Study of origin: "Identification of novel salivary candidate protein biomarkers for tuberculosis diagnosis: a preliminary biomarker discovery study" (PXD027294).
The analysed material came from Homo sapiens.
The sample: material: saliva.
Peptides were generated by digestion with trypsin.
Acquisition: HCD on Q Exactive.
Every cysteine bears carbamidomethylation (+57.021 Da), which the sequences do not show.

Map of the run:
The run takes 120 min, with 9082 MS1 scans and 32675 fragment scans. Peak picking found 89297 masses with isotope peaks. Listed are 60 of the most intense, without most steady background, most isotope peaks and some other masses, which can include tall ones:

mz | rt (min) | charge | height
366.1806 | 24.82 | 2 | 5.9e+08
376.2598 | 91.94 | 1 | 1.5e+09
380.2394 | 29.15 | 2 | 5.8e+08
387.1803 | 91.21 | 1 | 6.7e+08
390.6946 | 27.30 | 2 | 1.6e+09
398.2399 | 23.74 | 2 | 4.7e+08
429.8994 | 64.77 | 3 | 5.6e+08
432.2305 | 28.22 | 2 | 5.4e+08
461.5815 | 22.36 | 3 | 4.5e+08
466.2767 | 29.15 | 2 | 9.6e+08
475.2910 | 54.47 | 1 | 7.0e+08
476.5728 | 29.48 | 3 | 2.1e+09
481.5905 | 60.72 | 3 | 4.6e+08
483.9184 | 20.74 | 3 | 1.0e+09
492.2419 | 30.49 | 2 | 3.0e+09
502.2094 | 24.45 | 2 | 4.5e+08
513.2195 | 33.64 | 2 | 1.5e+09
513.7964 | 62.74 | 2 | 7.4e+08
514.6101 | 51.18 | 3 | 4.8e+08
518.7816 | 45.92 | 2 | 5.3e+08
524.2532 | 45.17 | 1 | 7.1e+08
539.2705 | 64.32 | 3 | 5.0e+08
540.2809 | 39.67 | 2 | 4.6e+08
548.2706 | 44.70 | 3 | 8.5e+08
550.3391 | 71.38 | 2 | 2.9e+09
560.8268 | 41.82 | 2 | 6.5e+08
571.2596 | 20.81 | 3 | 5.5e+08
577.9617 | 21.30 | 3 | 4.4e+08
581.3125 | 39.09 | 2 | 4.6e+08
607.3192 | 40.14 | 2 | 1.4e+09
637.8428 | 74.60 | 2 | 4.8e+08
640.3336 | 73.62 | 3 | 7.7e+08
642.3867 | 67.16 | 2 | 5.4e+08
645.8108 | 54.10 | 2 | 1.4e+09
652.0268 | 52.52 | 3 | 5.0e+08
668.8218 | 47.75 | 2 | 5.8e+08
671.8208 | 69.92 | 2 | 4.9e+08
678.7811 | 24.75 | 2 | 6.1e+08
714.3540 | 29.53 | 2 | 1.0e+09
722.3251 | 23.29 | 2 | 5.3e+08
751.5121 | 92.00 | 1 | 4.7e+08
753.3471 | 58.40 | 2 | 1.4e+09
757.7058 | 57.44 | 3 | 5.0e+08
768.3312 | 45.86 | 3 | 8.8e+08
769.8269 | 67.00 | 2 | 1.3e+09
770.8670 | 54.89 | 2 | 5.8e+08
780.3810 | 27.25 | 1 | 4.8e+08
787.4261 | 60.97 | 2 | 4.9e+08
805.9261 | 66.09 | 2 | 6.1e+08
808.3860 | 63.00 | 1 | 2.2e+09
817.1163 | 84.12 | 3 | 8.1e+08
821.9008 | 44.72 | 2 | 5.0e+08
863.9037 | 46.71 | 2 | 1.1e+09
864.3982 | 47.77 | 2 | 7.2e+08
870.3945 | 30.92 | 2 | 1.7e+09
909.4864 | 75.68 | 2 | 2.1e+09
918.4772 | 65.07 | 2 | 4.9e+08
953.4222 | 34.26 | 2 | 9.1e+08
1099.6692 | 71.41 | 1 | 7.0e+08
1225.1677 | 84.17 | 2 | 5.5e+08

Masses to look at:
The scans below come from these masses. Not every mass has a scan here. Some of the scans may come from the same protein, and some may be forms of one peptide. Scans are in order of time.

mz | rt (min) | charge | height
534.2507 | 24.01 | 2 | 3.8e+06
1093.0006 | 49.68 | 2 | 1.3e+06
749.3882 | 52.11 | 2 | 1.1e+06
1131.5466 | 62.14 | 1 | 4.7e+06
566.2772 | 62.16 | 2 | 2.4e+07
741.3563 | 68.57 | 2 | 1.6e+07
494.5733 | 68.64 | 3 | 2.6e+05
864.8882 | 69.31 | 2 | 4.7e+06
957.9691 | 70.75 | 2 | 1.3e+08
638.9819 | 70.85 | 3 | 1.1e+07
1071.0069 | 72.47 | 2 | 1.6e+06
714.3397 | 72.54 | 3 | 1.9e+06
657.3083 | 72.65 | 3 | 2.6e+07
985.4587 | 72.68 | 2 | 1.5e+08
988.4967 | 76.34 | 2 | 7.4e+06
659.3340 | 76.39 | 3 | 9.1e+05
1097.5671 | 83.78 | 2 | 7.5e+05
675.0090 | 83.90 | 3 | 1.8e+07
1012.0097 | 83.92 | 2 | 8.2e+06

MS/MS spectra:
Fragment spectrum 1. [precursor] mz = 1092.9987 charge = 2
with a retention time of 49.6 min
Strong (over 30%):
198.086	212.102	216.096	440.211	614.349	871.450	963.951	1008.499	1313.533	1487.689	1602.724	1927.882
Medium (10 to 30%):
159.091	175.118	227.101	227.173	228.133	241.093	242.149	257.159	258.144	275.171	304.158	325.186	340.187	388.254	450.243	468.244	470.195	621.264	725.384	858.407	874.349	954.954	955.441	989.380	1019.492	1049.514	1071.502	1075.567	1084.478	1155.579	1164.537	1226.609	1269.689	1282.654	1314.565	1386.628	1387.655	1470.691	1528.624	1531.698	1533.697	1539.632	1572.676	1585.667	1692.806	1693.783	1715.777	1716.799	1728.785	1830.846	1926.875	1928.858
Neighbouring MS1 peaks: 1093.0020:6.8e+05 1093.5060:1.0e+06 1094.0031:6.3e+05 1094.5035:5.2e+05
Putative peptide: [+43.0058]-SQPNLDTCAFHEQPELQK
ID confidence: 85%
Fragment ions:
m/z 212.10: PN internal
m/z 227.10: PE internal
m/z 228.13: NL internal
m/z 241.09: b2-H2O+
m/z 242.15: LQ internal
m/z 257.16: y2-H2O+
m/z 258.14: y2-NH3+
m/z 275.17: y2+
m/z 325.19: PNL internal
m/z 340.19: PEL internal
m/z 388.25: y3+
m/z 440.21: PNLD internal
m/z 468.24: QPEL internal
m/z 470.20: b4+
m/z 614.35: y5+
m/z 725.38: y6-NH3+
m/z 858.41: y14++
m/z 871.45: y7+
m/z 954.95: y16-H2O++
m/z 955.44: y16-NH3++
m/z 963.95: y16++
m/z 1008.50: y8+
m/z 1084.48: prec-NH3++
m/z 1155.58: y9+
m/z 1226.61: y10+
m/z 1314.57: b11+
m/z 1386.63: y11+
m/z 1470.69: y12-NH3+
m/z 1487.69: y12+
m/z 1585.67: y13-NH3+
m/z 1602.72: y13+
m/z 1715.78: y14+
m/z 1926.88: y16+
m/z 1927.88: y16+ iso1

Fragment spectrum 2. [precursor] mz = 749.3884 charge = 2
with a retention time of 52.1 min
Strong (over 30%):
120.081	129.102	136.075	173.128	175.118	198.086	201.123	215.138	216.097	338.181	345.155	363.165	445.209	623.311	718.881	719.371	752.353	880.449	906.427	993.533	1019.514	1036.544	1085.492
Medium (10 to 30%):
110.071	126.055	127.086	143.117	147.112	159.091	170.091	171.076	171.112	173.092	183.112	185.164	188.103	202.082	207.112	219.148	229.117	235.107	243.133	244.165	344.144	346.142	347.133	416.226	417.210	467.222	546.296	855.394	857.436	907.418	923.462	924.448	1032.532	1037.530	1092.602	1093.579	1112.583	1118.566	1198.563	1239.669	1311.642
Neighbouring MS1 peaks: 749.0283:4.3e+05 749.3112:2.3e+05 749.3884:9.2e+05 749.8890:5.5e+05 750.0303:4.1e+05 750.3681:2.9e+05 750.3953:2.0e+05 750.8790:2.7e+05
Putative peptide: QSFVLK[+43.0058]EGVEYR
ID confidence: 90%
Fragment ions:
m/z 120.08: imm F
m/z 136.08: imm Y
m/z 175.12: y1+
m/z 188.10: a2+
m/z 198.09: b2-H2O+
m/z 201.12: VE-CO internal
m/z 207.11: SF-CO internal
m/z 216.10: b2+
m/z 229.12: VE internal
m/z 235.11: SF internal
m/z 338.18: y2+
m/z 345.16: b3-H2O+
m/z 346.14: b3-NH3+
m/z 363.17: b3+
m/z 445.21: b4-NH3+
m/z 467.22: y3+
m/z 623.31: y5+
m/z 752.35: y6+
m/z 906.43: y7-NH3+
m/z 923.46: y7+
m/z 1019.51: y8-NH3+
m/z 1036.54: y8+

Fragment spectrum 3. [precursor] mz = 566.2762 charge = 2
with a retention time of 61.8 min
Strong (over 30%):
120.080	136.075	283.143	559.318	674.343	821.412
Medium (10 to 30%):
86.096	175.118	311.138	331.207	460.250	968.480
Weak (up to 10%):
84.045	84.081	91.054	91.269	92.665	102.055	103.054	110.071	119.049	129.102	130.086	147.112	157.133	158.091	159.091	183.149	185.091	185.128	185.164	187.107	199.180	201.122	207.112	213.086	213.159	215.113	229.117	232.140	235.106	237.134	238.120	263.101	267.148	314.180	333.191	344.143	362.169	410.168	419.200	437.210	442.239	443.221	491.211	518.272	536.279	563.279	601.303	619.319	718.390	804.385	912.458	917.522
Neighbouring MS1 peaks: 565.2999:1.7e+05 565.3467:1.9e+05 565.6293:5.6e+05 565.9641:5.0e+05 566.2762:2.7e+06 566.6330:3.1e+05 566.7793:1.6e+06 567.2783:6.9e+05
Putative peptide: YFFDVEVGR
ID confidence: 99%
Fragment ions:
m/z 84.05: imm E-H2O
m/z 102.06: imm E
m/z 120.08: imm F
m/z 136.08: imm Y
m/z 158.09: y1-NH3+
m/z 175.12: y1+
m/z 201.12: VE-CO internal
m/z 215.11: y2-NH3+
m/z 229.12: VE internal
m/z 232.14: y2+
m/z 235.11: FD-CO internal
m/z 263.10: FD internal
m/z 283.14: a2+
m/z 311.14: b2+
m/z 314.18: y3-NH3+
m/z 331.21: y3+
m/z 344.14: DVE internal
m/z 362.17: FDV internal
m/z 410.17: FFD internal
m/z 442.24: y4-H2O+
m/z 443.22: y4-NH3+
m/z 460.25: y4+
m/z 491.21: FDVE internal
m/z 559.32: y5+
m/z 674.34: y6+
m/z 804.39: y7-NH3+
m/z 821.41: y7+
m/z 968.48: y8+

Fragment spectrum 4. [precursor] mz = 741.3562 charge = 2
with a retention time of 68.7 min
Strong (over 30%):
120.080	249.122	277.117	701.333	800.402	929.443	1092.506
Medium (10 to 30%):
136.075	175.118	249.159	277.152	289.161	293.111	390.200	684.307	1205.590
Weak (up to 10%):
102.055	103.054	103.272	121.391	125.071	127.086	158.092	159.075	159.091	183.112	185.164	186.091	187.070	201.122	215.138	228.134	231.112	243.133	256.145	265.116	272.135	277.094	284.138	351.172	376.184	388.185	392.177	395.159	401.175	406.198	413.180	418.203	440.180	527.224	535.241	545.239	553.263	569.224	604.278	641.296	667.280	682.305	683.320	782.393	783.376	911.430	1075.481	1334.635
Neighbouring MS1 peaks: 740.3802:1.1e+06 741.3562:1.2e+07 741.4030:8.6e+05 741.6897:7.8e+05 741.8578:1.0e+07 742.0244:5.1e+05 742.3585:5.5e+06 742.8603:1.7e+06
Putative peptide: FEIYEVPWENR
ID confidence: 99%
Fragment ions:
m/z 102.06: imm E
m/z 120.08: imm F
m/z 136.08: imm Y
m/z 158.09: y1-NH3+
m/z 159.09: imm W
m/z 175.12: y1+
m/z 215.14: EI-CO internal
m/z 243.13: EI internal
m/z 249.12: a2+
m/z 249.16: IY-CO internal
m/z 256.15: PW-CO internal
m/z 265.12: YE-CO internal
m/z 272.14: y2-NH3+
m/z 277.12: b2+
m/z 277.15: IY internal
m/z 284.14: PW internal
m/z 289.16: y2+
m/z 293.11: YE internal
m/z 351.17: y5++
m/z 388.19: EIY-H2O internal
m/z 390.20: b3+
m/z 392.18: YEV internal
m/z 401.18: y3-NH3+
m/z 406.20: EIY internal
m/z 413.18: PWE internal
m/z 418.20: y3+
m/z 527.22: PWEN internal
m/z 535.24: EIYE internal
m/z 553.26: b4+
m/z 604.28: y4+
m/z 682.31: b5+
m/z 683.32: y5-H2O+
m/z 684.31: y5-NH3+
m/z 701.33: y5+
m/z 782.39: y6-H2O+
m/z 783.38: y6-NH3+
m/z 800.40: y6+
m/z 911.43: y7-H2O+
m/z 929.44: y7+
m/z 1075.48: y8-NH3+
m/z 1092.51: y8+
m/z 1205.59: y9+
m/z 1334.64: y10+

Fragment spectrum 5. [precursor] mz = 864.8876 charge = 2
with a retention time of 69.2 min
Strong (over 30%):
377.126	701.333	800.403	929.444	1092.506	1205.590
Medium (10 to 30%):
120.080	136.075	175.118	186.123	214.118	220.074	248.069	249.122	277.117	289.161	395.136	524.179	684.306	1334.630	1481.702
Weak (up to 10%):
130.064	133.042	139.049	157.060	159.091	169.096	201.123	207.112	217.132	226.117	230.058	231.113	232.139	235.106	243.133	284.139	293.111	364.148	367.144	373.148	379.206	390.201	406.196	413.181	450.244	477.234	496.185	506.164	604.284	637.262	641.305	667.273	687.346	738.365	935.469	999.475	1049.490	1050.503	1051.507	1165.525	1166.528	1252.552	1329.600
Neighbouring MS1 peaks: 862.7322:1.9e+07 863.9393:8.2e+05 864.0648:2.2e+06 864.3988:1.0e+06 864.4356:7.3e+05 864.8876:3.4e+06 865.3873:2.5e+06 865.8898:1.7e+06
Against scan 4, the neutral mass is about 247.06 Da heavier. Shared peaks include scan 4's y2+, y4+, y5+, y6+, y7+, y8+, y9+ and y10+. Moved by the same mass: scan 4's b2+ to 524.18 (b4+ here), b3+ to 637.26 (b5+ here).
Putative peptide: CSFEIYEVPWENR
ID confidence: 99%
Fragment ions:
m/z 120.08: imm F
m/z 133.04: a1+
m/z 136.08: imm Y
m/z 159.09: imm W
m/z 175.12: y1+
m/z 207.11: SF-CO internal
m/z 220.07: a2+
m/z 230.06: b2-H2O+
m/z 235.11: SF internal
m/z 243.13: EI internal
m/z 248.07: b2+
m/z 249.12: FE-CO internal
m/z 277.12: FE internal
m/z 284.14: PW internal
m/z 289.16: y2+
m/z 293.11: YE internal
m/z 364.15: SFE internal
m/z 367.14: a3+
m/z 377.13: b3-H2O+
m/z 390.20: FEI internal
m/z 395.14: b3+
m/z 406.20: EIY internal
m/z 413.18: PWE internal
m/z 477.23: SFEI internal
m/z 496.19: a4+
m/z 506.16: b4-H2O+
m/z 524.18: b4+
m/z 604.28: y4+
m/z 637.26: b5+
m/z 684.31: y5-NH3+
m/z 701.33: y5+
m/z 800.40: y6+
m/z 929.44: y7+
m/z 1092.51: y8+
m/z 1205.59: y9+
m/z 1334.63: y10+
m/z 1481.70: y11+

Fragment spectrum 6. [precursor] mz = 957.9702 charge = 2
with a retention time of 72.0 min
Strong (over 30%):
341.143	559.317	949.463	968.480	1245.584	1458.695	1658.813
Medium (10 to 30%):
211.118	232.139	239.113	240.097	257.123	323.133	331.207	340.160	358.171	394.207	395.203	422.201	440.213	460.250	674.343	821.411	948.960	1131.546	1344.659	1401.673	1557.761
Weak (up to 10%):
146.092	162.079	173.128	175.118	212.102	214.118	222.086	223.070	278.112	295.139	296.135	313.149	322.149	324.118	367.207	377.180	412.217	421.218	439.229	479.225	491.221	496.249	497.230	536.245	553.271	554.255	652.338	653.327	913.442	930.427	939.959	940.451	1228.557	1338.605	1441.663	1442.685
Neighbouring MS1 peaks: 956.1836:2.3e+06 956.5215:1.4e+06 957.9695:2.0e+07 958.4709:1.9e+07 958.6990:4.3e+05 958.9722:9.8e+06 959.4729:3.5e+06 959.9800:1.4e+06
Against scan 3, this peptide measures about 783.39 Da heavier. Recurring here: that scan's y1+, y2+, y3+, y4+, y5+, y6+, y7+ and y8+.
Putative peptide: QQTVGGVNYFFDVEVGR
ID confidence: 99%
Fragment ions:
m/z 175.12: y1+
m/z 214.12: VN internal
m/z 232.14: y2+
m/z 239.11: b2-H2O+
m/z 240.10: b2-NH3+
m/z 257.12: b2+
m/z 278.11: NY internal
m/z 331.21: y3+
m/z 340.16: b3-H2O+
m/z 341.14: b3-NH3+
m/z 358.17: b3+
m/z 377.18: VNY internal
m/z 439.23: b4-H2O+
m/z 440.21: b4-NH3+
m/z 460.25: y4+
m/z 496.25: b5-H2O+
m/z 497.23: b5-NH3+
m/z 553.27: b6-H2O+
m/z 554.26: b6-NH3+
m/z 559.32: y5+
m/z 652.34: b7-H2O+
m/z 653.33: b7-NH3+
m/z 674.34: y6+
m/z 821.41: y7+
m/z 930.43: b9-NH3+
m/z 948.96: prec-H2O++
m/z 949.46: prec-H2O++ iso1
m/z 968.48: y8+
m/z 1131.55: y9+
m/z 1228.56: y10-NH3+
m/z 1245.58: y10+
m/z 1338.61: b12-H2O+
m/z 1344.66: y11+
m/z 1401.67: y12+
m/z 1441.66: y13-NH3+
m/z 1458.70: y13+
m/z 1557.76: y14+
m/z 1658.81: y15+

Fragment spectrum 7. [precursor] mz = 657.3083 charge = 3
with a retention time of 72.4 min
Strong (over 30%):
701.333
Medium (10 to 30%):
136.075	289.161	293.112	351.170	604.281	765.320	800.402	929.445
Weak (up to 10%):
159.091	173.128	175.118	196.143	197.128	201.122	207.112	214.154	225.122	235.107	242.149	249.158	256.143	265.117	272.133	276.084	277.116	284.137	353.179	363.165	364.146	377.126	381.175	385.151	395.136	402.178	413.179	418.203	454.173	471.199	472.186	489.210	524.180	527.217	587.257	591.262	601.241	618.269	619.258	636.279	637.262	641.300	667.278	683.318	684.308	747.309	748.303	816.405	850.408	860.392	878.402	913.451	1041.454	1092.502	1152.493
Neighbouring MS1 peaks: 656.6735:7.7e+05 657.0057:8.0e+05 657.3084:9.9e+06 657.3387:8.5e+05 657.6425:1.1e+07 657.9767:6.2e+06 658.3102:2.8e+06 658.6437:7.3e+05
Relative to scan 5, this peptide measures about 241.14 Da heavier. Shared peaks include that scan's y1+, y2+, y4+, y5+, y6+, y7+ and y8+. Moved by the same mass: that scan's b2+ to 489.21 (b4+ here), b3+ to 636.28 (b5+ here), b4+ to 765.32 (b6+ here), b5+ to 878.40 (b7+ here).
Putative peptide: QLCSFEIYEVPWENR
ID confidence: 99%
Fragment ions:
m/z 136.08: imm Y
m/z 159.09: imm W
m/z 175.12: y1+
m/z 197.13: VP internal
m/z 207.11: SF-CO internal
m/z 214.15: a2+
m/z 225.12: b2-NH3+
m/z 235.11: SF internal
m/z 242.15: b2+
m/z 256.14: PW-CO internal
m/z 265.12: YE-CO internal
m/z 272.13: y2-NH3+
m/z 277.12: FE internal
m/z 284.14: PW internal
m/z 289.16: y2+
m/z 293.11: YE internal
m/z 351.17: y5++
m/z 364.15: SFE internal
m/z 377.13: CSF-H2O internal
m/z 385.15: b3-NH3+
m/z 395.14: CSF internal
m/z 402.18: b3+
m/z 413.18: PWE internal
m/z 418.20: y3+
m/z 471.20: b4-H2O+
m/z 472.19: b4-NH3+
m/z 489.21: b4+
m/z 524.18: CSFE internal
m/z 587.26: y4-NH3+
m/z 604.28: y4+
m/z 618.27: b5-H2O+
m/z 619.26: b5-NH3+
m/z 636.28: b5+
m/z 683.32: y5-H2O+
m/z 684.31: y5-NH3+
m/z 701.33: y5+
m/z 747.31: b6-H2O+
m/z 765.32: b6+
m/z 800.40: y6+
m/z 850.41: a7+
m/z 860.39: b7-H2O+
m/z 878.40: b7+
m/z 929.45: y7+
m/z 1092.50: y8+
m/z 1152.49: b9-H2O+

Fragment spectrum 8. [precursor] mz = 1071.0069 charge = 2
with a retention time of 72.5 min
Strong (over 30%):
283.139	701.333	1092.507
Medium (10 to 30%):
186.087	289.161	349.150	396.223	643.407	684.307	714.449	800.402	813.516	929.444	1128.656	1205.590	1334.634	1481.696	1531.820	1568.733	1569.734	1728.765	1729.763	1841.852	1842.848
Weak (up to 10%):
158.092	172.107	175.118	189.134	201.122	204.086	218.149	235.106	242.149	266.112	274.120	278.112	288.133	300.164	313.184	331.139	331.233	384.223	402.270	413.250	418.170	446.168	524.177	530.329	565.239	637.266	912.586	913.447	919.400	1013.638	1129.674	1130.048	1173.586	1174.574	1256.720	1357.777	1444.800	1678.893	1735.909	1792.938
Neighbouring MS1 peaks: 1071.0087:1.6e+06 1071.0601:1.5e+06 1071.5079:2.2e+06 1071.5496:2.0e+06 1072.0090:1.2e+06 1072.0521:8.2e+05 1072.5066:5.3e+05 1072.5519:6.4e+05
Relative to scan 7, the neutral mass is about 171.10 Da heavier. The peaks in common include that scan's y1+, y2+, y5+, y6+, y7+ and y8+. Moved by the same mass: scan 7's b2+ to 413.25 (b3+ here).
Putative peptide: K[+43.0058]QLCSFEIYEVPWENR
ID confidence: 65%
Competing matches: [+43.0058]-KQLCSFEIYEVPWENR (25%)
The peaks do not settle the modification site.
Fragment ions under the best match:
m/z 158.09: y1-NH3+
m/z 175.12: y1+
m/z 235.11: SF internal
m/z 242.15: QL internal
m/z 274.12: LC internal
m/z 283.14: b2-NH3+
m/z 289.16: y2+
m/z 300.16: b2+
m/z 396.22: b3-NH3+
m/z 413.25: b3+
m/z 524.18: CSFE internal
m/z 684.31: y5-NH3+
m/z 701.33: y5+
m/z 800.40: y6+
m/z 919.40: b7-NH3+
m/z 929.44: y7+
m/z 1092.51: y8+
m/z 1205.59: y9+
m/z 1334.63: y10+
m/z 1481.70: y11+
m/z 1568.73: y12+
m/z 1569.73: y12+ iso1
m/z 1728.77: y13+
m/z 1729.76: y13+ iso1
m/z 1841.85: y14+
m/z 1842.85: y14+ iso1

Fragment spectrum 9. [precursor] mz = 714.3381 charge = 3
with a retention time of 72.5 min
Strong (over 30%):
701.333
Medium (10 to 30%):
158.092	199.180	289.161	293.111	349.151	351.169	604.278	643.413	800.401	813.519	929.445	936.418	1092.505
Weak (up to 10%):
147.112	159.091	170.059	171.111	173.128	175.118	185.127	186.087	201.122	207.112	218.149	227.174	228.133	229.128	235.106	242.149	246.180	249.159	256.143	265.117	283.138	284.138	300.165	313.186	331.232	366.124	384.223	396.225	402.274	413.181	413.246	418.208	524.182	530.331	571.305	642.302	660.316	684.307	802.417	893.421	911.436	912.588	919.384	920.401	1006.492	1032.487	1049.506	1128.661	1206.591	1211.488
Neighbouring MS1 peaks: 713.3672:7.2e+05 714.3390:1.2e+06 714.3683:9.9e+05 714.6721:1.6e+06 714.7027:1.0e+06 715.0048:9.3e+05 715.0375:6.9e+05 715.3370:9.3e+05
Putative peptide: K[+43.0058]QLCSFEIYEVPWENR
ID confidence: 45%
Competing matches: [+43.0058]-KQLCSFEIYEVPWENR (45%)
The peaks do not settle the modification site.
Fragment ions under the best match:
m/z 158.09: y1-NH3+
m/z 159.09: imm W
m/z 175.12: y1+
m/z 207.11: SF-CO internal
m/z 235.11: SF internal
m/z 242.15: QL internal
m/z 256.14: PW-CO internal
m/z 265.12: YE-CO internal
m/z 283.14: b2-NH3+
m/z 284.14: PW internal
m/z 289.16: y2+
m/z 293.11: YE internal
m/z 300.17: b2+
m/z 351.17: y5++
m/z 396.23: b3-NH3+
m/z 413.18: PWE internal
m/z 413.25: b3+
m/z 418.21: y3+
m/z 524.18: CSFE internal
m/z 604.28: y4+
m/z 642.30: b5-H2O+
m/z 660.32: b5+
m/z 684.31: y5-NH3+
m/z 701.33: y5+
m/z 800.40: y6+
m/z 911.44: y7-H2O+
m/z 919.38: b7-NH3+
m/z 929.45: y7+
m/z 936.42: b7+
m/z 1032.49: b8-NH3+
m/z 1049.51: b8+
m/z 1092.51: y8+

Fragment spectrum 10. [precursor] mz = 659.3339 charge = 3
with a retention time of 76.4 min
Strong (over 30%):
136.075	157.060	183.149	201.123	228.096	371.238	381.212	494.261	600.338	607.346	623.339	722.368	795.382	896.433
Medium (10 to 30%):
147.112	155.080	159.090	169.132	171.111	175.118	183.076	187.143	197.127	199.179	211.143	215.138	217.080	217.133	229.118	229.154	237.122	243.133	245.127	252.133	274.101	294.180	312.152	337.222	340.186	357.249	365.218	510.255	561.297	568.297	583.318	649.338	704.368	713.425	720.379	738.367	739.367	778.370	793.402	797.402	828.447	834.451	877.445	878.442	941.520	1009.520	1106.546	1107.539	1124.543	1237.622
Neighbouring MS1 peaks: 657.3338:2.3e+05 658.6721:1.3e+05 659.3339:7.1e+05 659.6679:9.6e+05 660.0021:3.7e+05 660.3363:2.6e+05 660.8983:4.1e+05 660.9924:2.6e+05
Putative peptide: SSAPGPLELDLTGDLESFK
ID confidence: 99%
Fragment ions:
m/z 147.11: y1+
m/z 157.06: b2-H2O+
m/z 228.10: b3-H2O+
m/z 252.13: PGP internal
m/z 274.10: TGD internal
m/z 294.18: y2+
m/z 340.19: PLE internal
m/z 365.22: PGPL internal
m/z 381.21: y3+
m/z 494.26: PGPLE internal
m/z 510.26: y4+
m/z 568.30: PLELD internal
m/z 607.35: PGPLEL internal
m/z 623.34: y5+
m/z 738.37: y6+
m/z 739.37: b8+
m/z 778.37: y7-NH3+
m/z 795.38: y7+
m/z 896.43: y8+
m/z 1009.52: y9+
m/z 1106.55: y10-H2O+
m/z 1124.54: y10+
m/z 1237.62: y11+

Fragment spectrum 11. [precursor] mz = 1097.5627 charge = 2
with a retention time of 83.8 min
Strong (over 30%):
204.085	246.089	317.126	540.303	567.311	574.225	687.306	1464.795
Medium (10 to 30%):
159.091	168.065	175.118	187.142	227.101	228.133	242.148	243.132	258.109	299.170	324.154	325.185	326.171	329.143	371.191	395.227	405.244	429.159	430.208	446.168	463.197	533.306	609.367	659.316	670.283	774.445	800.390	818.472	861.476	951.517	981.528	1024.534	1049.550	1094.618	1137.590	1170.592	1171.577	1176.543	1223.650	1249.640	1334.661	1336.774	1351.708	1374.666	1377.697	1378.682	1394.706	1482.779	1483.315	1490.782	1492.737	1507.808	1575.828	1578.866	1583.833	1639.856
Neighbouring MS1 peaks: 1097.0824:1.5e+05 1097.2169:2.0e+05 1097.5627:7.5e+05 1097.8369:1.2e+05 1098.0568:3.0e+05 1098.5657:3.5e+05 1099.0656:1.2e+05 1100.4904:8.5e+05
Putative peptide: NMAEQIIQEIYSQIQSK[+43.0058]K
ID confidence: 80%
Competing matches: NMAEQIIQEIYSQIQSKK[+43.0058] (10%)
The peaks do not settle the modification site.
Fragment ions under the best match:
m/z 246.09: b2+
m/z 317.13: b3+
m/z 329.14: AEQ internal
m/z 371.19: EQI internal
m/z 405.24: y3+
m/z 446.17: b4+
m/z 533.31: y4+
m/z 574.23: b5+
m/z 659.32: a6+
m/z 670.28: b6-NH3+
m/z 687.31: b6+
m/z 774.45: y6+
m/z 800.39: b7+
m/z 861.48: y7+
m/z 1024.53: y8+
m/z 1170.59: b10+
m/z 1249.64: y10-NH3+
m/z 1377.70: y11-NH3+
m/z 1394.71: y11+
m/z 1490.78: y12-NH3+
m/z 1507.81: y12+

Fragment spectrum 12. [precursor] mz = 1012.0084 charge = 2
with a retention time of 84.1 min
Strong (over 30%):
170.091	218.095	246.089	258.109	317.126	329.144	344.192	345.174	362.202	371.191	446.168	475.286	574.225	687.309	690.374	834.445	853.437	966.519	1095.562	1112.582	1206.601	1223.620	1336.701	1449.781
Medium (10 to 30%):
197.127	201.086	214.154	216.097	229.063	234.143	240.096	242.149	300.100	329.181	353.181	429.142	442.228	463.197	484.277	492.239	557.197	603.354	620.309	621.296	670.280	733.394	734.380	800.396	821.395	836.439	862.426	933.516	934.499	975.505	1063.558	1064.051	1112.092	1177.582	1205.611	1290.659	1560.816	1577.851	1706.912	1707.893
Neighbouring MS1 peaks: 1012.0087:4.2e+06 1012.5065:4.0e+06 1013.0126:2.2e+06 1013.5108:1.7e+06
Putative peptide: NMAEQIIQEIYSQIQSK
ID confidence: 99%
Fragment ions:
m/z 201.09: AE internal
m/z 214.15: QI-CO internal
m/z 216.10: SQ internal
m/z 218.10: a2+
m/z 229.06: b2-NH3+
m/z 234.14: y2+
m/z 240.10: EQ-H2O internal
m/z 242.15: QI internal
m/z 246.09: b2+
m/z 258.11: EQ internal
m/z 300.10: b3-NH3+
m/z 317.13: b3+
m/z 329.14: AEQ internal
m/z 329.18: SQI internal
m/z 344.19: y3-H2O+
m/z 345.17: y3-NH3+
m/z 353.18: EQI-H2O internal
m/z 362.20: y3+
m/z 371.19: EQI internal
m/z 429.14: b4-NH3+
m/z 442.23: AEQI internal
m/z 446.17: b4+
m/z 475.29: y4+
m/z 484.28: EQII internal
m/z 492.24: IYSQ internal
m/z 557.20: b5-NH3+
m/z 574.23: b5+
m/z 670.28: b6-NH3+
m/z 687.31: b6+
m/z 690.37: y6+
m/z 800.40: b7+
m/z 853.44: y7+
m/z 966.52: y8+
m/z 1095.56: y9+
m/z 1205.61: y10-H2O+
m/z 1206.60: y10-NH3+
m/z 1223.62: y10+
m/z 1336.70: y11+
m/z 1449.78: y12+
m/z 1560.82: y13-NH3+
m/z 1577.85: y13+

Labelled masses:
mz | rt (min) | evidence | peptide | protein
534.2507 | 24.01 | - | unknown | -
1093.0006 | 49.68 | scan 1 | [+43.0058]-SQPNLDTCAFHEQPELQK | CST1 (or a close relative)
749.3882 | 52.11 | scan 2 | QSFVLK[+43.0058]EGVEYR | ARHGDIA
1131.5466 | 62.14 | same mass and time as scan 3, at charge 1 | YFFDVEVGR | CST1 (or a close relative)
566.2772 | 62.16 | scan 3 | YFFDVEVGR | CST1 (or a close relative)
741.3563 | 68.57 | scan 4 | FEIYEVPWENR | CST1
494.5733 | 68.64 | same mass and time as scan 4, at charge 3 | FEIYEVPWENR | CST1
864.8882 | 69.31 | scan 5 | CSFEIYEVPWENR | CST1
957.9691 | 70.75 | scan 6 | QQTVGGVNYFFDVEVGR | CST1
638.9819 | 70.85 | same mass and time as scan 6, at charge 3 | QQTVGGVNYFFDVEVGR | CST1
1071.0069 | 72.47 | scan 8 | K[+43.0058]QLCSFEIYEVPWENR (site uncertain) | CST1
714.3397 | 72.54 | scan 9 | K[+43.0058]QLCSFEIYEVPWENR (site uncertain) | CST1
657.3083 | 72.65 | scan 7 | QLCSFEIYEVPWENR | CST1
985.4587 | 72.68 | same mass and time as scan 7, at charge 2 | QLCSFEIYEVPWENR | CST1
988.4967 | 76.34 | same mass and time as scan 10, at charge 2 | SSAPGPLELDLTGDLESFK | ARHGDIA
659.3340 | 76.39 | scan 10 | SSAPGPLELDLTGDLESFK | ARHGDIA
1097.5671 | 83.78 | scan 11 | NMAEQIIQEIYSQIQSK[+43.0058]K (site uncertain) | TKT
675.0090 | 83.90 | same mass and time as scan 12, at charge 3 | NMAEQIIQEIYSQIQSK | TKT
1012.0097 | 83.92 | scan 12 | NMAEQIIQEIYSQIQSK | TKT

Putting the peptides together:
- Scans 1, 3, 4, 5, 6, 7, 8 and 9: 7 peptides of Cystatin-SN (CST1, P01037). These scans cover residues 75-91 and 97-130 of its 141 residues. 2 of the peptides could also come from a close relative.
- Scans 2 and 10: 2 peptides of Rho GDP-dissociation inhibitor 1 (ARHGDIA, P52565). These scans cover residues 80-98 and 100-111 of its 204 residues.
- Scans 11 and 12: 2 peptides of Transketolase (TKT, P29401). These scans cover residues 265-282 of its 623 residues.